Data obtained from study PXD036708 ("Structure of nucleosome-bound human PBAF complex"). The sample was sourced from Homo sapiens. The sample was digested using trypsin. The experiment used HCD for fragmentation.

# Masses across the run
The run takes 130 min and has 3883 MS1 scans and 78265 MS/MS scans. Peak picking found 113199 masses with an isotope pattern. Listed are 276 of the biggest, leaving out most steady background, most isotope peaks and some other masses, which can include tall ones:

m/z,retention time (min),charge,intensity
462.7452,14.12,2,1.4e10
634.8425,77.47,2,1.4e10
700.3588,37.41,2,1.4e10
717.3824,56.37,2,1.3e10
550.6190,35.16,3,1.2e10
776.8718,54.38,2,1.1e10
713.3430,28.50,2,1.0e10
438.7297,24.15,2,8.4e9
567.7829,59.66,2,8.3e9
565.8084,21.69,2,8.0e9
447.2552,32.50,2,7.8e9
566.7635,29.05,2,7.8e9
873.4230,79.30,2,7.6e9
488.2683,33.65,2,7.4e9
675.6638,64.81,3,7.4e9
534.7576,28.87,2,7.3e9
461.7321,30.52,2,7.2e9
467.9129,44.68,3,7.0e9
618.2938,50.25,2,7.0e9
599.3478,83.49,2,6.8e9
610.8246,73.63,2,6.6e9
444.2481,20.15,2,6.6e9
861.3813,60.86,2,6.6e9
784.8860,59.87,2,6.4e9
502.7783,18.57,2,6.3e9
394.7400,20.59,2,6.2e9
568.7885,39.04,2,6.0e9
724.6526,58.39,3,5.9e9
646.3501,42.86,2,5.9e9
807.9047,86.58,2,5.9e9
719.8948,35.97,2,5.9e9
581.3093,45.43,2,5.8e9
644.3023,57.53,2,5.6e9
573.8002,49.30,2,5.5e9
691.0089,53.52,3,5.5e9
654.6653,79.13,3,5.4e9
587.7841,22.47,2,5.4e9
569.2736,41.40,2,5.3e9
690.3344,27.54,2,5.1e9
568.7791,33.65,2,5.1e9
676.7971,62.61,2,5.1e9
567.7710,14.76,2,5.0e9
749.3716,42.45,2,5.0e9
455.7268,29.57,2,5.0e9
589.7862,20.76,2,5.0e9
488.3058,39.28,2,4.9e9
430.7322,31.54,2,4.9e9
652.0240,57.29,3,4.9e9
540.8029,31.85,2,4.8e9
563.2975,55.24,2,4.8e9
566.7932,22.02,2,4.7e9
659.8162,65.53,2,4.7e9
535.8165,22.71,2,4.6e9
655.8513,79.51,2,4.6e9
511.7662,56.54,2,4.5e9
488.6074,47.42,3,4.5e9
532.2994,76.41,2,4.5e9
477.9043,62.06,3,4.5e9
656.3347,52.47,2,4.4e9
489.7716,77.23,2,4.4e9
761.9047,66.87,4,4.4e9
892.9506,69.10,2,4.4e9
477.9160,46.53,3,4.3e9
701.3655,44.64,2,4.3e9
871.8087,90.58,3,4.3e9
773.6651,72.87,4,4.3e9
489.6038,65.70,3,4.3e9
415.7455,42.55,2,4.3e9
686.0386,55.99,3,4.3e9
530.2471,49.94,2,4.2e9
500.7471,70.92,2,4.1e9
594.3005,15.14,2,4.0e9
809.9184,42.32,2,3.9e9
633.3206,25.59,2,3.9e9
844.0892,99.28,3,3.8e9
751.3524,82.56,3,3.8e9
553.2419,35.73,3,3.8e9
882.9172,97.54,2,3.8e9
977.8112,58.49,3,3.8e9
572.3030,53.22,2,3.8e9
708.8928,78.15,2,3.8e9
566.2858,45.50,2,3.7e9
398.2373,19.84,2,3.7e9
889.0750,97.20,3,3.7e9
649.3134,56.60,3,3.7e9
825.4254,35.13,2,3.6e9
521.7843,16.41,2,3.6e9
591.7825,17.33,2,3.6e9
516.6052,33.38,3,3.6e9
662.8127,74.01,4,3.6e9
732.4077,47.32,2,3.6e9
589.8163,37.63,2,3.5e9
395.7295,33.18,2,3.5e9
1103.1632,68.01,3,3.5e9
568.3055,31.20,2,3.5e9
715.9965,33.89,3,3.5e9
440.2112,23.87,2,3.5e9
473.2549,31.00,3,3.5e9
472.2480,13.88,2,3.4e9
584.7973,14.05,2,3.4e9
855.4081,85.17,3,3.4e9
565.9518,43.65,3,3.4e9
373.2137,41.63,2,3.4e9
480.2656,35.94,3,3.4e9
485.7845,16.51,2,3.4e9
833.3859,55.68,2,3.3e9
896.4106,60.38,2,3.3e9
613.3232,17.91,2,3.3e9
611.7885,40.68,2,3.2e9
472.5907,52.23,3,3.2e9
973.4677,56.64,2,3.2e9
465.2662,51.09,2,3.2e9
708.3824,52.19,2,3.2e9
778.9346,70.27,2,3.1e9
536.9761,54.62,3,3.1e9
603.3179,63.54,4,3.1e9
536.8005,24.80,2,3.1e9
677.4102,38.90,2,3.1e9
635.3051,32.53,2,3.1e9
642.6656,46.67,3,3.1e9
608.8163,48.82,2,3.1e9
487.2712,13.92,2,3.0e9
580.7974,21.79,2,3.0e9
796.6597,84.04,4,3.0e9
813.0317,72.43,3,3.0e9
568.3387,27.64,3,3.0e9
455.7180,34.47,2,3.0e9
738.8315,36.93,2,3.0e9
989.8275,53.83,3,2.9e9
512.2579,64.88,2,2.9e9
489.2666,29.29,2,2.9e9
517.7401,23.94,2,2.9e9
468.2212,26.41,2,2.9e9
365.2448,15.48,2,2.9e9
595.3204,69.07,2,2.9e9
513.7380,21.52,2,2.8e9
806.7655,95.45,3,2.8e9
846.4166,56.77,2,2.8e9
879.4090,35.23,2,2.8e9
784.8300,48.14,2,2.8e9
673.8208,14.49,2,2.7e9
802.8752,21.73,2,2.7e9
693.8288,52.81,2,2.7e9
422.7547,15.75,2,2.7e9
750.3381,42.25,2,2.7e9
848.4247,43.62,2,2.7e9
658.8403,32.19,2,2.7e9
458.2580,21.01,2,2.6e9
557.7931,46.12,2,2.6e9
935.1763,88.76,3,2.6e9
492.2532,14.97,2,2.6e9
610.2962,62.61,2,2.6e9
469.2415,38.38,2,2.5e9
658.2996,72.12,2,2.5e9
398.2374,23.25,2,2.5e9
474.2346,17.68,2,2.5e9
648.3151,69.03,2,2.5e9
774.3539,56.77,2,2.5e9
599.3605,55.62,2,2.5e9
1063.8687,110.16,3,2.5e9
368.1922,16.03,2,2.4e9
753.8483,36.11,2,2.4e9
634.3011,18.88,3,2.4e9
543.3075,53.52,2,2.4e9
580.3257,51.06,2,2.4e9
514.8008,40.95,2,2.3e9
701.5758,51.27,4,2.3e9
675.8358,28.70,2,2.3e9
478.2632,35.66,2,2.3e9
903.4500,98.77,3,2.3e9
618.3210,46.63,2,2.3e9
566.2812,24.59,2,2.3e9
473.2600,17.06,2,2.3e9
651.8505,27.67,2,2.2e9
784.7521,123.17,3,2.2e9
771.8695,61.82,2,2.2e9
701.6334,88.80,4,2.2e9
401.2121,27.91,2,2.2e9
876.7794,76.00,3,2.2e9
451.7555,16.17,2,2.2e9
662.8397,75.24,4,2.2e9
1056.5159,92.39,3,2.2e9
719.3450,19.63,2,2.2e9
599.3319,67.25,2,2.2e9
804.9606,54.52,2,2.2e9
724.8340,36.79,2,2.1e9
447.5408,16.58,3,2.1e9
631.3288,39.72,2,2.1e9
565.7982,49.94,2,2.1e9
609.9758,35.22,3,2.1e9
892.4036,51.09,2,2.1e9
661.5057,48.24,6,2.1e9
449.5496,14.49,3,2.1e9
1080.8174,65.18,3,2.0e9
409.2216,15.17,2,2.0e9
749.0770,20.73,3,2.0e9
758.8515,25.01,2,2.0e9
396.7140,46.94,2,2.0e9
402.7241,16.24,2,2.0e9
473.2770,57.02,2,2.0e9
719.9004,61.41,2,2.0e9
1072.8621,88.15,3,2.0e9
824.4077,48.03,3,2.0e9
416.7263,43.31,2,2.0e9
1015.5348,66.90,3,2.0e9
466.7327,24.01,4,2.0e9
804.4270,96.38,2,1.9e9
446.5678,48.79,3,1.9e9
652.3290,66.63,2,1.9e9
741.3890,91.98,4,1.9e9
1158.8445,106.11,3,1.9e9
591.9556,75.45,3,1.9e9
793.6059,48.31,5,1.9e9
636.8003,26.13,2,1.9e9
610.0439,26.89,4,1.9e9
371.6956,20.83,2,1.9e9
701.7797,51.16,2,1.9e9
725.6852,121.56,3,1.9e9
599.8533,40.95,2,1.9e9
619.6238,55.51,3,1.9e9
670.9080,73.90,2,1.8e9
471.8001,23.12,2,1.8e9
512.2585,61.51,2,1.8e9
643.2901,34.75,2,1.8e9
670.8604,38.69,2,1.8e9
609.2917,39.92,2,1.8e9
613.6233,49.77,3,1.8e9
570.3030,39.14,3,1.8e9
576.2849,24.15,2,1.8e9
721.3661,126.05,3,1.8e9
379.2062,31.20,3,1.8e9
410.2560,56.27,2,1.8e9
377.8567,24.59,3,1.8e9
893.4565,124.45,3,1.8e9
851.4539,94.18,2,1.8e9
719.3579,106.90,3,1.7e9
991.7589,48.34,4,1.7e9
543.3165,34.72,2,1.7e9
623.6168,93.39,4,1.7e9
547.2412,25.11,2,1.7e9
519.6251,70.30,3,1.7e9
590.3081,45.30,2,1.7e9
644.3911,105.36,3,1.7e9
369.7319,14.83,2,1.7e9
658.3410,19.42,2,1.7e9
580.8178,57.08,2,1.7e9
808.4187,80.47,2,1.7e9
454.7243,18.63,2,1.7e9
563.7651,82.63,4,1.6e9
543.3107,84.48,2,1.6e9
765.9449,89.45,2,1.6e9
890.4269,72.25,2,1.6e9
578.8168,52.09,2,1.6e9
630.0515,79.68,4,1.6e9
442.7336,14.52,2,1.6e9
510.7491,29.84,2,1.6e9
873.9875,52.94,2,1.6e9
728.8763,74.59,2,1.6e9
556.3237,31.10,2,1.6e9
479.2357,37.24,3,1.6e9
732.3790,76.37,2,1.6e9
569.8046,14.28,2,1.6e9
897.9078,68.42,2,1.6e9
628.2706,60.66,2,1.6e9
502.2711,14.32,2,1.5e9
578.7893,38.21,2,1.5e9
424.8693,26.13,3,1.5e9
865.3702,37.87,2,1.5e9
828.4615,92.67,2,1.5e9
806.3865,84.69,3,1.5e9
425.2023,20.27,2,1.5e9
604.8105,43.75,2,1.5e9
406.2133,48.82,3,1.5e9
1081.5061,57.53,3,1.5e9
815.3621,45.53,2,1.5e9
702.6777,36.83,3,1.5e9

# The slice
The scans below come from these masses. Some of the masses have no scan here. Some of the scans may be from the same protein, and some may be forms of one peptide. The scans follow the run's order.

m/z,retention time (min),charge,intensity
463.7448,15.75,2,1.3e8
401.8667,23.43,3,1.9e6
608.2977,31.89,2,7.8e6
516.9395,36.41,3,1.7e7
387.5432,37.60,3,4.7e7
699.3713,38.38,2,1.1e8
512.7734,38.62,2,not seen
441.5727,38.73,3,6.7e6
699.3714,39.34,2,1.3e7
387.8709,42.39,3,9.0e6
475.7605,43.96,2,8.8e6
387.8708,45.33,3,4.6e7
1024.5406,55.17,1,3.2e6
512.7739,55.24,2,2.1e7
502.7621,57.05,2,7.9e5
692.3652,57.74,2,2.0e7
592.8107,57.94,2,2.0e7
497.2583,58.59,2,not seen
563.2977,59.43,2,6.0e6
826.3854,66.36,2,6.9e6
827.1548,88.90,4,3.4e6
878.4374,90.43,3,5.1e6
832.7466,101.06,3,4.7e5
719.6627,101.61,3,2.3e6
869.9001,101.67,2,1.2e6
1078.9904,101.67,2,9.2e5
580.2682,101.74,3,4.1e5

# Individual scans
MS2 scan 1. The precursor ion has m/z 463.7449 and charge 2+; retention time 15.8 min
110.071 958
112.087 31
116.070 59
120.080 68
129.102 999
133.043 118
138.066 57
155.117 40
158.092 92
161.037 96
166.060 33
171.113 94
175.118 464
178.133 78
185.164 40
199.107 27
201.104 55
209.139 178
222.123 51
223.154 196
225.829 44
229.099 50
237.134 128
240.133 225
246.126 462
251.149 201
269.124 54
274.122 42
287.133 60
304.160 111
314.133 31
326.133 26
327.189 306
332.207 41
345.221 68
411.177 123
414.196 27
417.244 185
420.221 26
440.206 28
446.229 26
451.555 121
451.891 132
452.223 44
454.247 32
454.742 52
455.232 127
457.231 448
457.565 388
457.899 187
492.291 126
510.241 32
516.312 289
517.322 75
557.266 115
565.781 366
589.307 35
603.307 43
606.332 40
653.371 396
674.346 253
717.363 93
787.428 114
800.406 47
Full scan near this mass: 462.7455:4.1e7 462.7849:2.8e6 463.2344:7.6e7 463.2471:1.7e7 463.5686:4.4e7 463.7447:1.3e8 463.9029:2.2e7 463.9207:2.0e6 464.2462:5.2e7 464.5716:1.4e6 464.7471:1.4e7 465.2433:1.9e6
Annotation: 110.071 -> imm. H, 112.087 -> imm. R-NH3, 133.043 -> a_1, 158.092 -> y_1-NH3, 175.118 -> y_1, 246.126 -> a_2, 274.122 -> b_2, 287.133 -> y_2-NH3, 304.160 -> y_2, 327.189 -> y_5++, 411.177 -> b_3, 417.244 -> y_3, 454.742 -> parent-H2O++, 455.232 -> parent-NH3++, 516.312 -> y_4, 653.371 -> y_5
Leading candidate: C(+57.02)IHVIER
Posterior probability: 98%
Other contenders: none found
From: SWI/SNF complex subunit SMARCC1 (SMARCC1, Q92922)

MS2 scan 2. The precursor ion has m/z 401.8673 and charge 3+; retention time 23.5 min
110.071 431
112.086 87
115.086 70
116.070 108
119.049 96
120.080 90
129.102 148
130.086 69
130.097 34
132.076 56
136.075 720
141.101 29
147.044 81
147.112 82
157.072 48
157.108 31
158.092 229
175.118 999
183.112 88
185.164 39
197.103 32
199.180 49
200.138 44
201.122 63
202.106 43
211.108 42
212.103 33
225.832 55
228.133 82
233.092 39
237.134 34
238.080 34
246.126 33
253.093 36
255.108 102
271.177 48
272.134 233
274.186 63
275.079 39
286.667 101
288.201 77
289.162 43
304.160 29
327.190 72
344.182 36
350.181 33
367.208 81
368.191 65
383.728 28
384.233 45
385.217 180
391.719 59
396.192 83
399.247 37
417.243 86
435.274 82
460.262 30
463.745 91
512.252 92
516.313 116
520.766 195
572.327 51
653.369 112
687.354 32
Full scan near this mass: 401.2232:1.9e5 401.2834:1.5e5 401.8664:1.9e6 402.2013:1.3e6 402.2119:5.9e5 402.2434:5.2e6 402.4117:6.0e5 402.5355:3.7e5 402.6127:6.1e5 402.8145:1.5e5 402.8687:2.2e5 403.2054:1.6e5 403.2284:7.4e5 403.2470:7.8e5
Relative to scan 1, the neutral mass is about 277.10 Da heavier. The peaks in common include that scan's y_1, y_2, y_3, y_4, y_5 and y_5++.
Annotation: 110.071 -> imm. H, 112.086 -> imm. R-NH3, 136.075 -> imm. Y, 157.108 -> y_1-H2O, 158.092 -> y_1-NH3, 175.118 -> y_1, 237.134 -> int(HV), 275.079 -> int(NC(+57.02)), 304.160 -> y_2, 327.190 -> y_5++, 383.728 -> y_6++, 396.192 -> parent-NH3+++, 417.243 -> y_3, 463.745 -> y_7++, 512.252 -> y_8-NH3++, 516.313 -> y_4, 520.766 -> y_8++, 653.369 -> y_5
Leading candidate: YNC(+57.02)IHVIER
Posterior probability: 99%
Other contenders: none found
From: SWI/SNF complex subunit SMARCC1 (SMARCC1, Q92922)

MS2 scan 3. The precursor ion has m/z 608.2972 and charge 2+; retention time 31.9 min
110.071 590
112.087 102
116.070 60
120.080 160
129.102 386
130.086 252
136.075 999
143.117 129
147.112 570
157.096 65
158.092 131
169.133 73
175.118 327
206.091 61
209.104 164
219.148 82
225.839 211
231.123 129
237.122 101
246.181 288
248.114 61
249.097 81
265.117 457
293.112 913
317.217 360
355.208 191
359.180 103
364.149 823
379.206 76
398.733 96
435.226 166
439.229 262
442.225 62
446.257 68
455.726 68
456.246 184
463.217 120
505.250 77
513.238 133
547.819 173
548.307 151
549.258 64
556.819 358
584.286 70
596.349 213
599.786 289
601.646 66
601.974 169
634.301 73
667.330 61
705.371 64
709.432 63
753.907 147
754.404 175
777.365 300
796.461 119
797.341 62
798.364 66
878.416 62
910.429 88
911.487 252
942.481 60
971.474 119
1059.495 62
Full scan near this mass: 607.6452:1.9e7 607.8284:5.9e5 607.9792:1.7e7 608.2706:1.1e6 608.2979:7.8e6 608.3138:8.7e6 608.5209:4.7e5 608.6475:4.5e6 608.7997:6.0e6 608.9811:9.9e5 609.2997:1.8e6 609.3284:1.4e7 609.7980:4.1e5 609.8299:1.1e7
Annotation: 112.087 -> imm. R-NH3, 120.080 -> imm. F, 136.075 -> imm. Y, 158.092 -> y_1-NH3, 175.118 -> y_1, 439.229 -> y_3, 549.258 -> b_4, 599.786 -> parent-NH3++, 777.365 -> b_6, 878.416 -> b_7, 1059.495 -> y_8
Leading candidate: RNFMIDTYR
Posterior probability: 65%
Other contenders: none found
From: SWI/SNF complex subunit SMARCC1 (SMARCC1, Q92922) (or a close relative), if the peptide is right

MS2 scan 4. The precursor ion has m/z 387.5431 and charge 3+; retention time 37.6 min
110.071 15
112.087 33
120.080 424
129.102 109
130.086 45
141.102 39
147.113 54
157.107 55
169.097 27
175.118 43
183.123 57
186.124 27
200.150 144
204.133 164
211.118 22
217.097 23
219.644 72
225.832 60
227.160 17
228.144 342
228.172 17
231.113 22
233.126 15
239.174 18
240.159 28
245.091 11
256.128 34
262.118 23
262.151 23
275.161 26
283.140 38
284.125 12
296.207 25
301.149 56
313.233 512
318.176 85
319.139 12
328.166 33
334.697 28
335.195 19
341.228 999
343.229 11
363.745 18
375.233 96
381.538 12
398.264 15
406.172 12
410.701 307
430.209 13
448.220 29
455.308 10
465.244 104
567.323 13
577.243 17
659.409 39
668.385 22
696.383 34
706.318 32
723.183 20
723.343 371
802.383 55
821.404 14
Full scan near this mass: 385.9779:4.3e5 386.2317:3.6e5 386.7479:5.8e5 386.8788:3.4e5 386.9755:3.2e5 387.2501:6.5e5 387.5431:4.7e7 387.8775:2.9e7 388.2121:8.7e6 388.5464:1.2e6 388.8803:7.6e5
Annotation: 112.087 -> imm. R-NH3, 120.080 -> imm. F, 129.102 -> y_1-H2O, 130.086 -> y_1-NH3, 147.113 -> y_1, 186.124 -> y_2-H2O, 200.150 -> a_2, 204.133 -> y_2, 211.118 -> b_2-NH3, 219.644 -> b_4++, 228.144 -> b_2, 233.126 -> y_4++, 262.118 -> int(FN), 275.161 -> b_5++, 301.149 -> y_3-NH3, 313.233 -> a_3, 318.176 -> y_3, 319.139 -> int(FNG), 341.228 -> b_3, 381.538 -> parent-H2O+++, 406.172 -> int(E(-18.01)FF), 410.701 -> y_7++, 448.220 -> y_4-NH3, 465.244 -> y_4, 668.385 -> a_6, 696.383 -> b_6, 706.318 -> y_6-NH3, 723.343 -> y_6, 802.383 -> y_7-H2O
Leading candidate: RALPE(-18.01)FFNGK
Posterior probability: 80%
Other contenders: none found
From: SWI/SNF complex subunit SMARCC1 (SMARCC1, Q92922) (or a close relative), if the peptide is right

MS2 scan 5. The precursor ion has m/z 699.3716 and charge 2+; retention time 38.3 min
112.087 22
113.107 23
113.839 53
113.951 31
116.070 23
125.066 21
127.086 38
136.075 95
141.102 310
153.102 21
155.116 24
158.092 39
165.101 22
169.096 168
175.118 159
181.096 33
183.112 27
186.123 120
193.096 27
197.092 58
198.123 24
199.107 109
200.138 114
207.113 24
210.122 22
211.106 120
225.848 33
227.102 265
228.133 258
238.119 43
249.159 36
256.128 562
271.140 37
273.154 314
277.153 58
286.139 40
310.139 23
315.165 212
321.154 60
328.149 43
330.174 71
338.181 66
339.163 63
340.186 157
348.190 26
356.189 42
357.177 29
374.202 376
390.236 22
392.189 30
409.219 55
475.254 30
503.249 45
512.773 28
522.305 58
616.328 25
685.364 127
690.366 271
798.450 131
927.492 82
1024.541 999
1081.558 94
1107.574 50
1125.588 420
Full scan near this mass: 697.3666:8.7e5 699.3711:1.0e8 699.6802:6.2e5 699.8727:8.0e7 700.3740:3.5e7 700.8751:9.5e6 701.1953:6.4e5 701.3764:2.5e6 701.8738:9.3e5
Annotation: 112.087 -> imm. R-NH3, 136.075 -> imm. Y, 158.092 -> y_1-NH3, 175.118 -> y_1, 181.096 -> int(TP-H2O), 199.107 -> int(TP), 227.102 -> int(PE), 249.159 -> int(IY-CO), 256.128 -> b_2-NH3, 273.154 -> b_2, 277.153 -> int(IY), 310.139 -> int(TPE-H2O), 321.154 -> y_2-NH3, 328.149 -> int(TPE), 338.181 -> y_2, 340.186 -> int(PEI), 348.190 -> b_6-H2O++, 356.189 -> b_3-H2O, 357.177 -> b_3-NH3, 374.202 -> b_3, 390.236 -> int(IYL), 392.189 -> y_3-NH3, 409.219 -> y_3, 503.249 -> int(PEIY), 512.773 -> y_8++, 522.305 -> y_4, 616.328 -> int(PEIYL), 685.364 -> y_5, 690.366 -> parent-H2O++, 798.450 -> y_6, 927.492 -> y_7, 1024.541 -> y_8, 1107.574 -> y_9-H2O, 1125.588 -> y_9
Leading candidate: SK(+57.02)TPEIYLAYR
Posterior probability: 35%
Other contenders: (+57.02)-SKTPEIYLAYR, 35%
The site of the modification is ambiguous.
From: SWI/SNF complex subunit SMARCC1 (SMARCC1, Q92922) (or a close relative), if the peptide is right

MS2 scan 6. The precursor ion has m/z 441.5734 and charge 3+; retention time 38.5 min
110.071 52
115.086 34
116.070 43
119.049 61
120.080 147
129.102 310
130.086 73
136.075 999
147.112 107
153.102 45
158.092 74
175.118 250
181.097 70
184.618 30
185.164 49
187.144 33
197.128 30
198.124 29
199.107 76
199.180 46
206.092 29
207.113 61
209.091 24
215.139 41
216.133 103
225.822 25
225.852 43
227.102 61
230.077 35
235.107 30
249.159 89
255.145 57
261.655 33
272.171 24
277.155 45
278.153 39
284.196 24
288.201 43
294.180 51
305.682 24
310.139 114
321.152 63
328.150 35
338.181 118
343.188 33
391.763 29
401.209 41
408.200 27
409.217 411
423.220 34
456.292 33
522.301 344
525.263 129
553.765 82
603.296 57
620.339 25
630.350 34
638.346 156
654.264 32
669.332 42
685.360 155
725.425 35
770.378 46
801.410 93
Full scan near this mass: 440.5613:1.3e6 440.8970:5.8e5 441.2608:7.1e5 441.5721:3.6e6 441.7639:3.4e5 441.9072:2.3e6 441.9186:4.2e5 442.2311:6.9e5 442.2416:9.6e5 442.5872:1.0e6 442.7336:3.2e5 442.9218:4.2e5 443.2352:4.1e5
Annotation: 136.075 -> imm. Y, 153.102 -> int(T(-18.01)P-CO), 158.092 -> y_1-NH3, 175.118 -> y_1, 181.097 -> int(T(-18.01)P), 198.124 -> b_2-H2O, 199.107 -> b_2-NH3, 207.113 -> int(AY-CO), 209.091 -> int(PE-H2O), 216.133 -> b_2, 227.102 -> int(PE), 235.107 -> int(AY), 249.159 -> int(IY-CO), 261.655 -> y_4++, 277.155 -> int(IY), 310.139 -> int(T(-18.01)PE), 321.152 -> y_2-NH3, 338.181 -> y_2, 343.188 -> y_5++, 401.209 -> b_7++, 409.217 -> y_3, 423.220 -> int(T(-18.01)PEI), 522.301 -> y_4, 525.263 -> b_5, 620.339 -> b_6-H2O, 638.346 -> b_6, 685.360 -> y_5, 801.410 -> b_7
Leading candidate: SKT(-18.01)PEIYLAYR
Posterior probability: 50%
Other contenders: SKTPE(-18.01)IYLAYR, 30%; S(-18.01)KTPEIYLAYR, 5%
The site of the modification is ambiguous.
From: SWI/SNF complex subunit SMARCC1 (SMARCC1, Q92922) (or a close relative)

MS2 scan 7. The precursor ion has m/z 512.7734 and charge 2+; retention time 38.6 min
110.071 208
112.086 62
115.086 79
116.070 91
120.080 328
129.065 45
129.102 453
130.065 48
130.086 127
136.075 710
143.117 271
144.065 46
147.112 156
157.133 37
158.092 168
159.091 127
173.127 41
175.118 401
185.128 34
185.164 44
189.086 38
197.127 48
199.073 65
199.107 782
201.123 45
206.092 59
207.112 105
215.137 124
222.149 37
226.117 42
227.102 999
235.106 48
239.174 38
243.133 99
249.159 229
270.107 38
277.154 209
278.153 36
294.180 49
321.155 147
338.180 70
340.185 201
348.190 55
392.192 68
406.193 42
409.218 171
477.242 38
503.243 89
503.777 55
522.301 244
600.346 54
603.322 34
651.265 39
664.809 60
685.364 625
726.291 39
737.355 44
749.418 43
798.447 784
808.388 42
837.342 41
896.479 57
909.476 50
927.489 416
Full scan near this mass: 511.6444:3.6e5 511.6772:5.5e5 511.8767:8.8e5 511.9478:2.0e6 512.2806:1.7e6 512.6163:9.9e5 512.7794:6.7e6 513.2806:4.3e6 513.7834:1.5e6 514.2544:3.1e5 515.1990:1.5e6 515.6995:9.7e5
Annotation: 112.086 -> imm. R-NH3, 136.075 -> imm. Y, 157.133 -> int(LA-CO), 158.092 -> y_1-NH3, 175.118 -> y_1, 185.128 -> int(LA), 199.107 -> a_2, 207.112 -> int(AY-CO), 215.137 -> int(EI-CO), 227.102 -> b_2, 235.106 -> int(AY), 243.133 -> int(EI), 249.159 -> int(IY-CO), 277.154 -> int(IY), 321.155 -> y_2-NH3, 338.180 -> y_2, 340.185 -> b_3, 348.190 -> int(YLA), 392.192 -> y_3-NH3, 406.193 -> int(EIY), 409.218 -> y_3, 503.243 -> b_4, 522.301 -> y_4, 685.364 -> y_5, 798.447 -> y_6, 909.476 -> y_7-H2O, 927.489 -> y_7
Leading candidate: PEIYLAYR
Posterior probability: 99%
Other contenders: none found
From: SWI/SNF complex subunit SMARCC1 (SMARCC1, Q92922) (or a close relative)

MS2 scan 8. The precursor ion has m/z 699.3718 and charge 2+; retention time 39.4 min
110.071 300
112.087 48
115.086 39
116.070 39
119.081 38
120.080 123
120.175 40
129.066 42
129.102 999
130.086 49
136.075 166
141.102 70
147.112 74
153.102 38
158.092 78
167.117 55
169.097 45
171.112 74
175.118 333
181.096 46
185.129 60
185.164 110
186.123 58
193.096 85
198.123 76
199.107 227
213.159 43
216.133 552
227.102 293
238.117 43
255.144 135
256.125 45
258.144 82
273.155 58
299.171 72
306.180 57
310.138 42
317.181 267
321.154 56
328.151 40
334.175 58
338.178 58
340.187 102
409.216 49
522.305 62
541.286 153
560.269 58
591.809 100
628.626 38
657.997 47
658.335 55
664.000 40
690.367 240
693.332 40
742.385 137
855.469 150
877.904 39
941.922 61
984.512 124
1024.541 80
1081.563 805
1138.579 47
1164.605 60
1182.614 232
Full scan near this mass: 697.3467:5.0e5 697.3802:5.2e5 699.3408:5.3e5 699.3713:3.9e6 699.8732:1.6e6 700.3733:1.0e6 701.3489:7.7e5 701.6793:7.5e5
Annotation: none made
Leading candidate: not identified

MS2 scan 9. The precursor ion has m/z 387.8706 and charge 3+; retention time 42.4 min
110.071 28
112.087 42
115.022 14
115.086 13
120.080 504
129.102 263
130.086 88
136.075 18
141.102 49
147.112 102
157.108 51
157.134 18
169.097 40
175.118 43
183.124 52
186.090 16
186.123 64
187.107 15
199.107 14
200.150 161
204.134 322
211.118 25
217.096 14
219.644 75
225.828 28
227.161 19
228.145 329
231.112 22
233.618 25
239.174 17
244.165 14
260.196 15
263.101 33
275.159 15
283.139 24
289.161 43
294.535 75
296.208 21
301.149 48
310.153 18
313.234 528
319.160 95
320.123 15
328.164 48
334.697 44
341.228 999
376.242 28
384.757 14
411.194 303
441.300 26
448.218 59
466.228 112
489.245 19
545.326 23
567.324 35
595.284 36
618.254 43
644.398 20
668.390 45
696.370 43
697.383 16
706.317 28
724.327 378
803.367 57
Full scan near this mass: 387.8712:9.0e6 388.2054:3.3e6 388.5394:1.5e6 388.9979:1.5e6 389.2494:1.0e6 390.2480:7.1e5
Annotation: 112.087 -> imm. R-NH3, 120.080 -> imm. F, 129.102 -> y_1-H2O, 130.086 -> y_1-NH3, 147.112 -> y_1, 186.123 -> y_2-H2O, 187.107 -> y_2-NH3, 200.150 -> a_2, 204.134 -> y_2, 211.118 -> b_2-NH3, 219.644 -> b_4++, 228.145 -> b_2, 275.159 -> b_5-H2O++, 283.139 -> y_3-H2O, 301.149 -> y_3, 313.234 -> a_3, 341.228 -> b_3, 411.194 -> y_7++, 448.218 -> y_4, 567.324 -> b_5, 595.284 -> y_5, 618.254 -> int(PEFFN(-17.03)), 706.317 -> y_6-H2O, 724.327 -> y_6, 803.367 -> y_7-H2O
Leading candidate: RALPEFFN(-17.03)GK
Posterior probability: 75%
Other contenders: none found
From: SWI/SNF complex subunit SMARCC1 (SMARCC1, Q92922) (or a close relative), if the peptide is right

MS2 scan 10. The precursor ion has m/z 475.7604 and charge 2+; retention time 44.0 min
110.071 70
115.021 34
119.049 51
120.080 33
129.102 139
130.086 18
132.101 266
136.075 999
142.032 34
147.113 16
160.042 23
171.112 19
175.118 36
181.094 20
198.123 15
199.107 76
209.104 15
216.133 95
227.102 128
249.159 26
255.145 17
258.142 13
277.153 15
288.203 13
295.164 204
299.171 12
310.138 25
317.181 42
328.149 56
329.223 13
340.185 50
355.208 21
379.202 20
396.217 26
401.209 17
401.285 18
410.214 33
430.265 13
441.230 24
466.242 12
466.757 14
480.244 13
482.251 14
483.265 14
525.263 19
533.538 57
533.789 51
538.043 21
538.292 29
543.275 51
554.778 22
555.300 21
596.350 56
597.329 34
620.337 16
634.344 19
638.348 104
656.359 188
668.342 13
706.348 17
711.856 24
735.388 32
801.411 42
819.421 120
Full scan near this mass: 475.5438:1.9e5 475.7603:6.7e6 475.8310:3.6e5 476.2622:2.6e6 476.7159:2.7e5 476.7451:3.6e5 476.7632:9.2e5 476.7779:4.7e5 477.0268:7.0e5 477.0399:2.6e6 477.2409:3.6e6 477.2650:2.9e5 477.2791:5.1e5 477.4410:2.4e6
Annotation: 132.101 -> y_1, 136.075 -> imm. Y, 198.123 -> b_2-H2O, 199.107 -> b_2-NH3, 216.133 -> b_2, 227.102 -> int(PE), 277.153 -> y_2-H2O, 295.164 -> y_2, 299.171 -> b_3-H2O, 310.138 -> int(TPE-H2O), 317.181 -> b_3, 328.149 -> int(TPE), 340.185 -> int(PEI), 401.209 -> b_7-H2O++, 410.214 -> b_7++, 441.230 -> int(TPEI), 466.757 -> parent-H2O++, 525.263 -> b_5-H2O, 543.275 -> b_5, 634.344 -> y_5, 638.348 -> b_6-H2O, 656.359 -> b_6, 735.388 -> y_6, 801.411 -> b_7-H2O, 819.421 -> b_7
Leading candidate: SKTPEIYL
Posterior probability: 95%
Other contenders: none found
From: SWI/SNF complex subunit SMARCC1 (SMARCC1, Q92922) (or a close relative)

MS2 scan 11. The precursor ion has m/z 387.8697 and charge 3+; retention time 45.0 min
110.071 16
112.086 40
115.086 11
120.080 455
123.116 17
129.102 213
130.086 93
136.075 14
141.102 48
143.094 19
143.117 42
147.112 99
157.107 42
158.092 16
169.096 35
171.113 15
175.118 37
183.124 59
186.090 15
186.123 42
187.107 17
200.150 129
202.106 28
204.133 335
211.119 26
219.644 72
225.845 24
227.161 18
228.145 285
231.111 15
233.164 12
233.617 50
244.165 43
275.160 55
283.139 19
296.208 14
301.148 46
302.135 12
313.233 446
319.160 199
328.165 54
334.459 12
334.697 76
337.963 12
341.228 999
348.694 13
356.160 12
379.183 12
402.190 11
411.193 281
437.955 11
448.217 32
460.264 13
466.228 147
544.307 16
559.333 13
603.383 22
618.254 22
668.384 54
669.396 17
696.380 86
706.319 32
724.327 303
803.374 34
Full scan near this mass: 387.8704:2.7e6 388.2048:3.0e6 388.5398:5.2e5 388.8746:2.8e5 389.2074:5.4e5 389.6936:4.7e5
Annotation: 112.086 -> imm. R-NH3, 120.080 -> imm. F, 129.102 -> y_1-H2O, 130.086 -> y_1-NH3, 147.112 -> y_1, 186.123 -> y_2-H2O, 187.107 -> y_2-NH3, 200.150 -> a_2, 204.133 -> y_2, 211.119 -> b_2-NH3, 219.644 -> b_4++, 228.145 -> b_2, 275.160 -> b_5-H2O++, 283.139 -> y_3-H2O, 301.148 -> y_3, 313.233 -> a_3, 341.228 -> b_3, 348.694 -> b_6-H2O++, 402.190 -> y_7-H2O++, 411.193 -> y_7++, 448.217 -> y_4, 618.254 -> int(PEFFN(-17.03)), 696.380 -> b_6-H2O, 706.319 -> y_6-H2O, 724.327 -> y_6, 803.374 -> y_7-H2O
Leading candidate: RALPEFFN(-17.03)GK
Posterior probability: 75%
Other contenders: none found
From: SWI/SNF complex subunit SMARCC1 (SMARCC1, Q92922) (or a close relative), if the peptide is right

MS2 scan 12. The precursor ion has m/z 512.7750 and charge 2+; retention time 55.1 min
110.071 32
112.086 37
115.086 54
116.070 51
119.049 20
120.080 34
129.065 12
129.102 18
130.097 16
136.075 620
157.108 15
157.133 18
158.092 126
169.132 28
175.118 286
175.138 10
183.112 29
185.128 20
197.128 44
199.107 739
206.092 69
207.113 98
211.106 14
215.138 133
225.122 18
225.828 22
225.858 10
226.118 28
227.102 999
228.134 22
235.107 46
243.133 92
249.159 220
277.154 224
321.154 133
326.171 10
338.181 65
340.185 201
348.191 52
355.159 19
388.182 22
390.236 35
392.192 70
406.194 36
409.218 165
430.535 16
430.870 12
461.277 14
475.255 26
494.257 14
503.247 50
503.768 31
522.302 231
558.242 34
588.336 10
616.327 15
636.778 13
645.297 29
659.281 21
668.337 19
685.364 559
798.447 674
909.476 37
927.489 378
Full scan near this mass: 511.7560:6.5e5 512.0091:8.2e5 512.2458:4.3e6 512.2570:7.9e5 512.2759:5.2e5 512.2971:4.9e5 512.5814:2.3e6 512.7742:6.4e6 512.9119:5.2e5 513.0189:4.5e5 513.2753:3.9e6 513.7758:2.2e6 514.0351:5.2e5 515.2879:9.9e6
Same precursor as scan 7, but 16 min later. Recurring here: scan 7's b_4, y_1, y_2, y_3, y_4, y_5, y_6 and y_7.
Annotation: 112.086 -> imm. R-NH3, 136.075 -> imm. Y, 157.108 -> y_1-H2O, 157.133 -> int(LA-CO), 158.092 -> y_1-NH3, 175.118 -> y_1, 185.128 -> int(LA), 199.107 -> a_2, 207.113 -> int(AY-CO), 215.138 -> int(EI-CO), 225.122 -> int(EI-H2O), 227.102 -> b_2, 235.107 -> int(AY), 243.133 -> int(EI), 249.159 -> int(IY-CO), 277.154 -> int(IY), 321.154 -> y_2-NH3, 338.181 -> y_2, 340.185 -> b_3, 348.191 -> int(YLA), 388.182 -> int(EIY-H2O), 390.236 -> int(IYL), 392.192 -> y_3-NH3, 406.194 -> int(EIY), 409.218 -> y_3, 461.277 -> int(IYLA), 475.255 -> a_4, 503.247 -> b_4, 503.768 -> parent-H2O++, 522.302 -> y_4, 588.336 -> a_5, 616.327 -> b_5, 668.337 -> y_5-NH3, 685.364 -> y_5, 798.447 -> y_6, 909.476 -> y_7-H2O, 927.489 -> y_7
Leading candidate: PEIYLAYR
Posterior probability: 99%
Other contenders: none found
From: SWI/SNF complex subunit SMARCC1 (SMARCC1, Q92922) (or a close relative)

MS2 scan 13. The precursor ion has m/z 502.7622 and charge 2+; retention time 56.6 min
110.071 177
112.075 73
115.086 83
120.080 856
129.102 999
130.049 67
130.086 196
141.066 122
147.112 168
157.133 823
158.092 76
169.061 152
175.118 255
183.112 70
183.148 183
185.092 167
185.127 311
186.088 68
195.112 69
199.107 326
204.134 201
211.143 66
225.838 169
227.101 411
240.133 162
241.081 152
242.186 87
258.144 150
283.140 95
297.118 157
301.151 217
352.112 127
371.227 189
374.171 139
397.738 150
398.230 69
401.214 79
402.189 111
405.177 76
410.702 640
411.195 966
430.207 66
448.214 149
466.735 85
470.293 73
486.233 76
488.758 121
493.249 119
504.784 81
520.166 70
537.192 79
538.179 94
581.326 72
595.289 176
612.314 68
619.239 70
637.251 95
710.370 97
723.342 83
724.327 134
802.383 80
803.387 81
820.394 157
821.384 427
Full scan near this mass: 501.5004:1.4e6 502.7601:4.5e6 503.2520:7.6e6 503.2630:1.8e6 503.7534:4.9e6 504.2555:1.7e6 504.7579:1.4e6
Annotation: 120.080 -> imm. F, 129.102 -> y_1-H2O, 130.086 -> y_1-NH3, 147.112 -> y_1, 157.133 -> a_2, 185.127 -> b_2, 204.134 -> y_2, 301.151 -> y_3-NH3, 402.189 -> y_7-NH3++, 410.702 -> y_7++, 448.214 -> y_4-NH3, 595.289 -> y_5-NH3, 612.314 -> y_5, 723.342 -> y_6, 802.383 -> y_7-H2O, 803.387 -> y_7-H2O 13C, 820.394 -> y_7
Leading candidate: ALPE(-18.01)FFNGK
Posterior probability: 90%
Other contenders: none found
From: SWI/SNF complex subunit SMARCC1 (SMARCC1, Q92922) (or a close relative)

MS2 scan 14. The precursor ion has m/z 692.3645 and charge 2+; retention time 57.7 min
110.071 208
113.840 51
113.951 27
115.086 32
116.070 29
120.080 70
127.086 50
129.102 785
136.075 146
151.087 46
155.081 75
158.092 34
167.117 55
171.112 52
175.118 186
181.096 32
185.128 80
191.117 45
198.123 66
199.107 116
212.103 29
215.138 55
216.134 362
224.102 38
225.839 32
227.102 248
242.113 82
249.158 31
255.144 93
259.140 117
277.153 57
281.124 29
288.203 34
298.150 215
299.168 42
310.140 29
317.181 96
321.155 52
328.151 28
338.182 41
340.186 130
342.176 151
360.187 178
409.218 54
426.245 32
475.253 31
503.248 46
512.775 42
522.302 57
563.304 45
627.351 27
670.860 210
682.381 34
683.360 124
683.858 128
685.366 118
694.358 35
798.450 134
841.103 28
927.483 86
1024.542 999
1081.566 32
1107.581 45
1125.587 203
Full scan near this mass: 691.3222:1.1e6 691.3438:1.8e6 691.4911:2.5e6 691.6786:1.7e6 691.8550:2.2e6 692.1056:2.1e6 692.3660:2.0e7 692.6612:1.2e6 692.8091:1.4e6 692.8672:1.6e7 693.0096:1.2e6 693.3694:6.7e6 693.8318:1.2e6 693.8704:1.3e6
Relative to scan 12, the neutral mass is about 359.18 Da heavier. Recurring here: scan 12's y_1, y_2, y_3, y_4, y_5, y_6 and y_7.
Annotation: 136.075 -> imm. Y, 158.092 -> y_1-NH3, 171.112 -> int(TP-CO), 175.118 -> y_1, 181.096 -> int(TP-H2O), 185.128 -> int(LA), 199.107 -> int(TP), 227.102 -> int(PE), 242.113 -> b_2-NH3, 249.158 -> int(IY-CO), 259.140 -> b_2, 277.153 -> int(IY), 310.140 -> int(TPE-H2O), 321.155 -> y_2-NH3, 328.151 -> int(TPE), 338.182 -> y_2, 340.186 -> int(PEI), 342.176 -> b_3-H2O, 360.187 -> b_3, 409.218 -> y_3, 503.248 -> int(PEIY), 512.775 -> y_8++, 522.302 -> y_4, 563.304 -> y_9++, 627.351 -> y_10++, 683.360 -> parent-H2O++, 683.858 -> parent-NH3++, 685.366 -> y_5, 798.450 -> y_6, 927.483 -> y_7, 1024.542 -> y_8, 1107.581 -> y_9-H2O, 1125.587 -> y_9
Leading candidate: (+43.01)-SKTPEIYLAYR
Posterior probability: 70%
Other contenders: SK(+43.01)TPEIYLAYR, 10%
The site of the modification is ambiguous.
From: SWI/SNF complex subunit SMARCC1 (SMARCC1, Q92922) (or a close relative)

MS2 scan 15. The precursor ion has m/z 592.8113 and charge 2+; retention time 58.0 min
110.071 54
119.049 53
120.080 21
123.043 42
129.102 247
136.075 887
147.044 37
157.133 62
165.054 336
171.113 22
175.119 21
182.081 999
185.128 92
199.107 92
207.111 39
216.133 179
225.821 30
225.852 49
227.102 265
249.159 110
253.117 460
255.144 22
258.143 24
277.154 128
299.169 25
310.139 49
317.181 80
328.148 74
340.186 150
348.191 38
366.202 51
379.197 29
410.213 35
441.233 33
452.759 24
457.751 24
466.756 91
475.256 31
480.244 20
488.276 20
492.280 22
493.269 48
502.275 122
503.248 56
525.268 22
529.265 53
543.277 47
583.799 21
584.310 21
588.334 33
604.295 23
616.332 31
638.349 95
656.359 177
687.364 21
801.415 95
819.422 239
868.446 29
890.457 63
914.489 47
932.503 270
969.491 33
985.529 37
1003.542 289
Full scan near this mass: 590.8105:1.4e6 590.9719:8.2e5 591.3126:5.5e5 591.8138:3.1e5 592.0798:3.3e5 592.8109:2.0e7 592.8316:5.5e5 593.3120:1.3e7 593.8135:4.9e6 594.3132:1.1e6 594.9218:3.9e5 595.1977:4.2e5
Compared with scan 10, the neutral mass is about 234.10 Da heavier. Shared peaks include that scan's b_2, b_3, b_5, b_6, b_7 and b_7++. Shifted by that mass: scan 10's y_1 to 366.202 (y_3 here), y_2 to 529.265 (y_4 here), y_5 to 868.446 (y_7 here), y_6 to 969.491 (y_8 here).
Annotation: 136.075 -> imm. Y, 157.133 -> int(LA-CO), 182.081 -> y_1, 185.128 -> int(LA), 199.107 -> b_2-NH3, 216.133 -> b_2, 227.102 -> int(PE), 249.159 -> int(IY-CO), 253.117 -> y_2, 277.154 -> int(IY), 299.169 -> b_3-H2O, 310.139 -> int(TPE-H2O), 317.181 -> b_3, 328.148 -> int(TPE), 340.186 -> int(PEI), 348.191 -> y_3-H2O, 366.202 -> y_3, 410.213 -> b_7++, 441.233 -> int(TPEI), 457.751 -> b_8-H2O++, 466.756 -> b_8++, 493.269 -> b_9-H2O++, 502.275 -> b_9++, 503.248 -> int(PEIY), 525.268 -> b_5-H2O, 529.265 -> y_4, 543.277 -> b_5, 616.332 -> int(PEIYL), 638.349 -> b_6-H2O, 656.359 -> b_6, 687.364 -> int(PEIYLA), 801.415 -> b_7-H2O, 819.422 -> b_7, 868.446 -> y_7, 914.489 -> b_8-H2O, 932.503 -> b_8, 969.491 -> y_8, 985.529 -> b_9-H2O, 1003.542 -> b_9
Leading candidate: SKTPEIYLAY
Posterior probability: 99%
Other contenders: none found
From: SWI/SNF complex subunit SMARCC1 (SMARCC1, Q92922) (or a close relative)

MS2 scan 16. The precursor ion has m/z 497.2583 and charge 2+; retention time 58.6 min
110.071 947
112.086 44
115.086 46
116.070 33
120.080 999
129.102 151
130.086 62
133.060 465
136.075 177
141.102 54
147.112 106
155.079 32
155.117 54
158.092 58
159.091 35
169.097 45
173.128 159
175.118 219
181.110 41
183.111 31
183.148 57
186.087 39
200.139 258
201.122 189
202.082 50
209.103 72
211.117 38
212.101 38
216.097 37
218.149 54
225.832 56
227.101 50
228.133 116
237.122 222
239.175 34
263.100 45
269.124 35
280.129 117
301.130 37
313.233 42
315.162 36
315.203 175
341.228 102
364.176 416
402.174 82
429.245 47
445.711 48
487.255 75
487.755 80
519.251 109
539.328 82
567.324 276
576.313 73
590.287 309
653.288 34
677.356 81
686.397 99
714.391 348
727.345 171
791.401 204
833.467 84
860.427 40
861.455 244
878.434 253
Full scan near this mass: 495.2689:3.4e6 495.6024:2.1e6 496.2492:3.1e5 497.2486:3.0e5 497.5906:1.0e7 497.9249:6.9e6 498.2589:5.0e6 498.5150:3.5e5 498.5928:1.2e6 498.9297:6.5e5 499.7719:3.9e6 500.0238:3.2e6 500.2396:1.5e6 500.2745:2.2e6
Annotation: 112.086 -> imm. R-NH3, 120.080 -> imm. F, 133.060 -> y_1, 211.117 -> b_2-NH3, 263.100 -> y_2-NH3, 280.129 -> y_2, 313.233 -> a_3, 341.228 -> b_3, 487.255 -> int(LPEF), 539.328 -> a_5, 567.324 -> b_5, 653.288 -> y_5, 686.397 -> a_6, 714.391 -> b_6, 833.467 -> a_7, 861.455 -> b_7
Leading candidate: RALPEFFN
Posterior probability: 90%
Other contenders: none found
From: SWI/SNF complex subunit SMARCC1 (SMARCC1, Q92922) (or a close relative)

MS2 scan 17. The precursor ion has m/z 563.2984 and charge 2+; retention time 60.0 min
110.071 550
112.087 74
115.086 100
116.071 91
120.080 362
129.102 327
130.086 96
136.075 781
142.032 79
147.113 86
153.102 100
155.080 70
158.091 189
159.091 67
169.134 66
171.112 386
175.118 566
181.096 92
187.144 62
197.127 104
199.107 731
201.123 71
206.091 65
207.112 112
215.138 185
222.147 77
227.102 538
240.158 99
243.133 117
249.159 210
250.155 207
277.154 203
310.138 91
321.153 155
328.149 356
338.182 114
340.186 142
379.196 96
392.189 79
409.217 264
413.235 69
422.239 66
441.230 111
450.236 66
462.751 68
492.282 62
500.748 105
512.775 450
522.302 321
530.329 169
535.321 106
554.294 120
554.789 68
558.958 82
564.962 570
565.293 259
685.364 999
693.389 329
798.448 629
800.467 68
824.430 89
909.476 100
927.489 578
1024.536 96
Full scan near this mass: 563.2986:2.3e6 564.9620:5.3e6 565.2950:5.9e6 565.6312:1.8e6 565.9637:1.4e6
Against scan 12, this peptide measures about 101.05 Da heavier. Shared peaks include scan 12's y_1, y_2, y_3, y_4, y_5, y_6 and y_7. Shifted by that mass: that scan's b_2 to 328.149 (b_3 here), b_3 to 441.230 (b_4 here).
Annotation: 112.087 -> imm. R-NH3, 136.075 -> imm. Y, 158.091 -> y_1-NH3, 171.112 -> a_2, 175.118 -> y_1, 181.096 -> b_2-H2O, 199.107 -> b_2, 215.138 -> int(EI-CO), 227.102 -> int(PE), 243.133 -> int(EI), 249.159 -> int(IY-CO), 277.154 -> int(IY), 310.138 -> b_3-H2O, 321.153 -> y_2-NH3, 328.149 -> b_3, 338.182 -> y_2, 340.186 -> int(PEI), 392.189 -> y_3-NH3, 409.217 -> y_3, 413.235 -> a_4, 441.230 -> b_4, 512.775 -> y_8++, 522.302 -> y_4, 554.294 -> parent-H2O++, 554.789 -> parent-NH3++, 685.364 -> y_5, 798.448 -> y_6, 909.476 -> y_7-H2O, 927.489 -> y_7, 1024.536 -> y_8
Leading candidate: TPEIYLAYR
Posterior probability: 99%
Other contenders: none found
From: SWI/SNF complex subunit SMARCC1 (SMARCC1, Q92922) (or a close relative)

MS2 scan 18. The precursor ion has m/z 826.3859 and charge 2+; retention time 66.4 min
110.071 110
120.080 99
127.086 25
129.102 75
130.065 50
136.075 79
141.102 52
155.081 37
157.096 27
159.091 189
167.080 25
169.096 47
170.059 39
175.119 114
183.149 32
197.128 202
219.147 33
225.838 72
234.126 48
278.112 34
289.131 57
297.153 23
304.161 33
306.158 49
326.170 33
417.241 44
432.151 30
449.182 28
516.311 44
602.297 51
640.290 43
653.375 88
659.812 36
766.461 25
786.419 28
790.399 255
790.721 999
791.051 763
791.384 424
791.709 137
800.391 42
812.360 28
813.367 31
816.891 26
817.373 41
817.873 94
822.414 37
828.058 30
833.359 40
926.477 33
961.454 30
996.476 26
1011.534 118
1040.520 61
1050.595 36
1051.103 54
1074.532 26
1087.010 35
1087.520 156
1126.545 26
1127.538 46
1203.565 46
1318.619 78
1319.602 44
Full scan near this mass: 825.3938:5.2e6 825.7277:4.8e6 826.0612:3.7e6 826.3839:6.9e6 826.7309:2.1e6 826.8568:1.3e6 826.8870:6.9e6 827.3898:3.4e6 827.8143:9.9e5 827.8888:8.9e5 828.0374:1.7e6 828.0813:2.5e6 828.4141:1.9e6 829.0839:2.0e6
Against scan 2, this peptide measures about 448.18 Da heavier. Recurring here: scan 2's y_1, y_2, y_3, y_4 and y_5.
Annotation: 110.071 -> imm. H, 120.080 -> imm. F, 136.075 -> imm. Y, 159.091 -> imm. W, 175.119 -> y_1, 304.161 -> y_2, 306.158 -> a_2, 417.241 -> y_3, 449.182 -> b_3, 516.311 -> y_4, 602.297 -> y_9++, 653.375 -> y_5, 659.812 -> y_10++, 766.461 -> y_6, 817.373 -> parent-H2O++, 817.873 -> parent-NH3++, 926.477 -> y_7, 1040.520 -> y_8, 1318.619 -> y_10
Leading candidate: WFDYNC(+57.02)IHVIER
Posterior probability: 99%
Other contenders: none found
From: SWI/SNF complex subunit SMARCC1 (SMARCC1, Q92922)

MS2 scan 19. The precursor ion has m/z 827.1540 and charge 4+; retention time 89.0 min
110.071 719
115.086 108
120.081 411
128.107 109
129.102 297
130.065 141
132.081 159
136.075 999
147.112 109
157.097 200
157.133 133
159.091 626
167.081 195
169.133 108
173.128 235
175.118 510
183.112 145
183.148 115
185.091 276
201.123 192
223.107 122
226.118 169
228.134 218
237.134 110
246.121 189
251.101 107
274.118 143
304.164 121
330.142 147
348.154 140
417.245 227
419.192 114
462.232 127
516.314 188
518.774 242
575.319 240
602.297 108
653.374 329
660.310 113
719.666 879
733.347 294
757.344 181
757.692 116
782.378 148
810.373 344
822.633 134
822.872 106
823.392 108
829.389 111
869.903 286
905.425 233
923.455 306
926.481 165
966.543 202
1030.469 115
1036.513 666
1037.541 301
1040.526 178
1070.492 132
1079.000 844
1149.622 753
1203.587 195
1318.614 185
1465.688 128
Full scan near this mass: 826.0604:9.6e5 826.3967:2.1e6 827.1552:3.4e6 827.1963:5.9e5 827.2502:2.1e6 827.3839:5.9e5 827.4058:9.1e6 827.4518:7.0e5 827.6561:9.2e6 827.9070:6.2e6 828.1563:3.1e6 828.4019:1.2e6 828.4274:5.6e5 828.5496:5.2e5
Against scan 18, this peptide measures about 1653.83 Da heavier. Shared peaks include that scan's y_2, y_3, y_4, y_5, y_7, y_8, y_9++ and y_10.
Annotation: 110.071 -> imm. H, 120.081 -> imm. F, 136.075 -> imm. Y, 157.097 -> int(PS-CO), 159.091 -> imm. W, 167.081 -> int(PS-H2O), 173.128 -> a_2, 175.118 -> y_1, 183.112 -> b_2-H2O, 185.091 -> int(PS), 201.123 -> b_2, 223.107 -> int(SY-CO), 237.134 -> int(HV), 246.121 -> int(SW-CO), 251.101 -> int(SY), 274.118 -> int(SW), 304.164 -> y_2, 330.142 -> int(PSY-H2O), 348.154 -> int(PSY), 417.245 -> y_3, 419.192 -> int(PSYA), 462.232 -> b_8++, 516.314 -> y_4, 518.774 -> b_9++, 575.319 -> b_10++, 602.297 -> y_9++, 653.374 -> y_5, 719.666 -> y_17+++, 733.347 -> y_11++, 782.378 -> a_7, 810.373 -> b_7, 869.903 -> y_13++, 905.425 -> y_14++, 923.455 -> b_8, 926.481 -> y_7, 1030.469 -> y_16++, 1040.526 -> y_8, 1070.492 -> y_17-NH3++, 1079.000 -> y_17++, 1149.622 -> b_10, 1203.587 -> y_9, 1318.614 -> y_10, 1465.688 -> y_11
Leading candidate: VTEQTNHIIIPSYASWFDYNC(+57.02)IHVIER
Posterior probability: 99%
Other contenders: none found
From: SWI/SNF complex subunit SMARCC1 (SMARCC1, Q92922)

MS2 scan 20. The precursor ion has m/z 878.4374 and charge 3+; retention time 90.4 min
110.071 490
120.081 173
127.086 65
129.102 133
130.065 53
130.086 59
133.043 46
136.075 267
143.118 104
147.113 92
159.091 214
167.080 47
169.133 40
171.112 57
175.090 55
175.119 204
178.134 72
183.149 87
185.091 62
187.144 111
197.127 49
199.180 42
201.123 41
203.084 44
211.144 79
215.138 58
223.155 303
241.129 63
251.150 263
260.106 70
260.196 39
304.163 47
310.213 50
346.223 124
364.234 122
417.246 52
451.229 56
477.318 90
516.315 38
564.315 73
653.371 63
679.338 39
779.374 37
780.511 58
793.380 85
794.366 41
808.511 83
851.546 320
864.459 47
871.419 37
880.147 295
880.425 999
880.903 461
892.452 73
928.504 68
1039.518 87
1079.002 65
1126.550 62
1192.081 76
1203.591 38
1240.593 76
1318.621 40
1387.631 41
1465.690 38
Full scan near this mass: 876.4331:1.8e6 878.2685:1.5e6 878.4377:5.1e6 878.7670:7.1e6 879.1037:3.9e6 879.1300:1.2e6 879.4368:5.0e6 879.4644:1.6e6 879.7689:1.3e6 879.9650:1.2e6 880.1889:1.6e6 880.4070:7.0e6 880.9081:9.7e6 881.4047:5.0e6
Relative to scan 19, this peptide measures about 672.30 Da lighter. Recurring here: scan 19's y_2, y_3, y_4, y_5, y_9, y_10, y_11 and y_17++. Moved by the same mass: scan 19's b_10 to 477.318 (b_4 here).
Annotation: 110.071 -> imm. H, 120.081 -> imm. F, 133.043 -> imm. C(cam), 136.075 -> imm. Y, 159.091 -> imm. W, 175.119 -> y_1, 223.155 -> a_2, 251.150 -> b_2, 304.163 -> y_2, 346.223 -> b_3-H2O, 364.234 -> b_3, 417.246 -> y_3, 477.318 -> b_4, 516.315 -> y_4, 653.371 -> y_5, 1079.002 -> y_17++, 1126.550 -> y_18-H2O++, 1192.081 -> y_19++, 1203.591 -> y_9, 1318.621 -> y_10, 1465.690 -> y_11
Leading candidate: HIIIPSYASWFDYNC(+57.02)IHVIER
Posterior probability: 90%
Other contenders: none found
From: SWI/SNF complex subunit SMARCC1 (SMARCC1, Q92922)

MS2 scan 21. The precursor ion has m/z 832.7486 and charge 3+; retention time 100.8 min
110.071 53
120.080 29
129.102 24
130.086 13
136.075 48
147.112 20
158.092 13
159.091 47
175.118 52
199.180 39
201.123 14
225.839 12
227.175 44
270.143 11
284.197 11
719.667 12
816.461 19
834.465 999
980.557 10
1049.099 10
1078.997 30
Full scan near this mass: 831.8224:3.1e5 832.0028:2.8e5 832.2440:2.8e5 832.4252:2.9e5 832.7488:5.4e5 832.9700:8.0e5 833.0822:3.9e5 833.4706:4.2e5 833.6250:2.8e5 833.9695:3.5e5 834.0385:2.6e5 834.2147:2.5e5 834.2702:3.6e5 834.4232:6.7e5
Against scan 20, the neutral mass is about 137.07 Da lighter. Shared peaks include that scan's y_1 and y_17++. Shifted by that mass: scan 20's b_3 to 227.175 (b_2 here).
Annotation: 110.071 -> imm. H, 120.080 -> imm. F, 136.075 -> imm. Y, 158.092 -> y_1-NH3, 159.091 -> imm. W, 175.118 -> y_1, 199.180 -> a_2, 227.175 -> b_2, 719.667 -> y_17+++, 1078.997 -> y_17++
Leading candidate: IIIPSYASWFDYNC(+57.02)IHVIER
Posterior probability: 60%
Other contenders: none found
From: SWI/SNF complex subunit SMARCC1 (SMARCC1, Q92922), if the peptide is right

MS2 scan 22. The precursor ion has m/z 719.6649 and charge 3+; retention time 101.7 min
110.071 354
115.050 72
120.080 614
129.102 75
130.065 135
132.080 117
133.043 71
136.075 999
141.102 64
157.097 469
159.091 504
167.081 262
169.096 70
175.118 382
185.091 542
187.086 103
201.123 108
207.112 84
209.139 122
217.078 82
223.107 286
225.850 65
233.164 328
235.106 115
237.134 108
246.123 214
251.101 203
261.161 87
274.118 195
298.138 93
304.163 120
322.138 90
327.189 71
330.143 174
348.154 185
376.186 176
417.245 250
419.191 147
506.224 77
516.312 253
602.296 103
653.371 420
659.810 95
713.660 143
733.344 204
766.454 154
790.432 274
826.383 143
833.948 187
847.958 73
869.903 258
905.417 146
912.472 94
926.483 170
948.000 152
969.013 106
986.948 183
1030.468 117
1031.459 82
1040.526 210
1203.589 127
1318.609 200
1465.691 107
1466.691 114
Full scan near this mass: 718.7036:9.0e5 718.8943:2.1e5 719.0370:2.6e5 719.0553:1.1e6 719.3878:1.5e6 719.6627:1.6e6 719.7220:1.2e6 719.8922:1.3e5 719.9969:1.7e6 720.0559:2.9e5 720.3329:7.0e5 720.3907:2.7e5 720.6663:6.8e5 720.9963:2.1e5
Compared with scan 20, this peptide measures about 476.32 Da lighter. Recurring here: scan 20's y_1, y_2, y_3, y_4, y_5, y_9, y_10 and y_11.
Annotation: 110.071 -> imm. H, 120.080 -> imm. F, 133.043 -> imm. C(cam), 136.075 -> imm. Y, 157.097 -> a_2, 159.091 -> imm. W, 167.081 -> b_2-H2O, 175.118 -> y_1, 185.091 -> b_2, 207.112 -> int(YA-CO), 209.139 -> int(HV-CO), 223.107 -> int(SY-CO), 235.106 -> int(YA), 237.134 -> int(HV), 246.123 -> int(SW-CO), 251.101 -> int(SY), 274.118 -> int(SW), 304.163 -> y_2, 322.138 -> int(SYA), 327.189 -> y_5++, 330.143 -> b_3-H2O, 348.154 -> b_3, 417.245 -> y_3, 419.191 -> b_4, 506.224 -> b_5, 516.312 -> y_4, 602.296 -> y_9++, 653.371 -> y_5, 659.810 -> y_10++, 713.660 -> parent-H2O+++, 733.344 -> y_11++, 766.454 -> y_6, 826.383 -> y_12++, 869.903 -> y_13++, 905.417 -> y_14++, 926.483 -> y_7, 986.948 -> y_15++, 1030.468 -> y_16++, 1040.526 -> y_8, 1203.589 -> y_9, 1318.609 -> y_10, 1465.691 -> y_11, 1466.691 -> y_11 13C
Leading candidate: PSYASWFDYNC(+57.02)IHVIER
Posterior probability: 99%
Other contenders: none found
From: SWI/SNF complex subunit SMARCC1 (SMARCC1, Q92922)

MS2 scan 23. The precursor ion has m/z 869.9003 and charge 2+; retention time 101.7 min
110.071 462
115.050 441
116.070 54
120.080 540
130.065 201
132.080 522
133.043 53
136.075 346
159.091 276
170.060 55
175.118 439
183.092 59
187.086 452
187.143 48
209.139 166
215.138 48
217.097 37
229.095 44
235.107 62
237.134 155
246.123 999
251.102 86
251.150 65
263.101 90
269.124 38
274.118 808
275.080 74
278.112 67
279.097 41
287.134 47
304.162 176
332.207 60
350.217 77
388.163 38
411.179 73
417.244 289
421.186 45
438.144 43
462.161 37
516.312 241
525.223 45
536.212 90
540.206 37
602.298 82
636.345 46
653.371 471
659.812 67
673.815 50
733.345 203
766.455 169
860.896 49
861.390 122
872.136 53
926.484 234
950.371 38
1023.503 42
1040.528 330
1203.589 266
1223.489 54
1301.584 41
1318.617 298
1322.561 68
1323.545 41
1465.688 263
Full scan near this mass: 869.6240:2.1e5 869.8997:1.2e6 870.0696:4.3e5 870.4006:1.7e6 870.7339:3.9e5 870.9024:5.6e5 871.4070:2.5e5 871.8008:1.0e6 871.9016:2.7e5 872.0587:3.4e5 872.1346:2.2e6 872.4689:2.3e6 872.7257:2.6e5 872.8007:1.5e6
Compared with scan 18, this peptide measures about 87.03 Da heavier. The peaks in common include scan 18's y_4, y_5, y_6, y_7, y_8, y_9++, y_10 and y_10++. Moved by the same mass: scan 18's b_3 to 536.212 (b_4 here).
Annotation: 110.071 -> imm. H, 120.080 -> imm. F, 133.043 -> imm. C(cam), 136.075 -> imm. Y, 159.091 -> imm. W, 175.118 -> y_1, 209.139 -> int(HV-CO), 235.107 -> int(FD-CO), 237.134 -> int(HV), 246.123 -> a_2, 251.102 -> int(DY-CO), 251.150 -> int(IH), 263.101 -> int(FD), 274.118 -> b_2, 275.080 -> int(NC(+57.02)), 278.112 -> int(YN), 279.097 -> int(DY), 287.134 -> y_2-NH3, 304.162 -> y_2, 350.217 -> int(IHV), 388.163 -> int(NC(+57.02)I), 411.179 -> int(C(+57.02)IH), 417.244 -> y_3, 421.186 -> b_3, 438.144 -> int(YNC(+57.02)), 516.312 -> y_4, 525.223 -> int(NC(+57.02)IH), 536.212 -> b_4, 540.206 -> int(FDYN), 602.298 -> y_9++, 636.345 -> y_5-NH3, 653.371 -> y_5, 659.812 -> y_10++, 733.345 -> y_11++, 766.455 -> y_6, 860.896 -> parent-H2O++, 861.390 -> parent-NH3++, 926.484 -> y_7, 1023.503 -> y_8-NH3, 1040.528 -> y_8, 1203.589 -> y_9, 1223.489 -> b_9, 1301.584 -> y_10-NH3, 1318.617 -> y_10, 1322.561 -> b_10, 1465.688 -> y_11
Leading candidate: SWFDYNC(+57.02)IHVIER
Posterior probability: 99%
Other contenders: none found
From: SWI/SNF complex subunit SMARCC1 (SMARCC1, Q92922)

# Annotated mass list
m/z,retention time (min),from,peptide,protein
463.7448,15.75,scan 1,C(+57.02)IHVIER,SMARCC1
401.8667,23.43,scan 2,YNC(+57.02)IHVIER,SMARCC1
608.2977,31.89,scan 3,RNFMIDTYR (uncertain),"SMARCC1 (or a close relative), if the peptide is right"
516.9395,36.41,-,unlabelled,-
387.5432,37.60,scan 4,RALPE(-18.01)FFNGK (uncertain),"SMARCC1 (or a close relative), if the peptide is right"
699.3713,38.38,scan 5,SK(+57.02)TPEIYLAYR (only a guess),"SMARCC1 (or a close relative), if the peptide is right"
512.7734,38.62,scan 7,PEIYLAYR,SMARCC1 (or a close relative)
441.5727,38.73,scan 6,SKT(-18.01)PEIYLAYR (site uncertain),SMARCC1 (or a close relative)
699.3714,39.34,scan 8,unlabelled,-
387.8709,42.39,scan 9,RALPEFFN(-17.03)GK (uncertain),"SMARCC1 (or a close relative), if the peptide is right"
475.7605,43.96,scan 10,SKTPEIYL,SMARCC1 (or a close relative)
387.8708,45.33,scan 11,RALPEFFN(-17.03)GK (uncertain),"SMARCC1 (or a close relative), if the peptide is right"
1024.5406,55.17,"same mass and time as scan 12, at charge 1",PEIYLAYR,SMARCC1 (or a close relative)
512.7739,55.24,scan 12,PEIYLAYR,SMARCC1 (or a close relative)
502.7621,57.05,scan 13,ALPE(-18.01)FFNGK,SMARCC1 (or a close relative)
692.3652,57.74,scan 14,(+43.01)-SKTPEIYLAYR (site uncertain),SMARCC1 (or a close relative)
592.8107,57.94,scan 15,SKTPEIYLAY,SMARCC1 (or a close relative)
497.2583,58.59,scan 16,RALPEFFN,SMARCC1 (or a close relative)
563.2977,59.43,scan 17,TPEIYLAYR,SMARCC1 (or a close relative)
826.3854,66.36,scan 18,WFDYNC(+57.02)IHVIER,SMARCC1
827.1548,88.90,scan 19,VTEQTNHIIIPSYASWFDYNC(+57.02)IHVIER,SMARCC1
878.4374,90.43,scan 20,HIIIPSYASWFDYNC(+57.02)IHVIER,SMARCC1
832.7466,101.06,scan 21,IIIPSYASWFDYNC(+57.02)IHVIER (uncertain),"SMARCC1, if the peptide is right"
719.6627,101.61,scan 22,PSYASWFDYNC(+57.02)IHVIER,SMARCC1
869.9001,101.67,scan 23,SWFDYNC(+57.02)IHVIER,SMARCC1
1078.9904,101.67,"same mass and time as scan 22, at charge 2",PSYASWFDYNC(+57.02)IHVIER,SMARCC1
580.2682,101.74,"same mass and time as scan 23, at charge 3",SWFDYNC(+57.02)IHVIER,SMARCC1

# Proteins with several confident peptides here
- Scans 1, 2, 6, 7, 10, 12, 13, 14, 15, 16, 17, 18, 19, 20, 22 and 23: 14 peptides of SWI/SNF complex subunit SMARCC1 (SMARCC1, Q92922). These scans cover residues 442-478 and 481-491 of its 1105 residues. 7 of the peptides could also come from a close relative. Scans 3, 4, 5, 9, 11 and 21 may belong here too.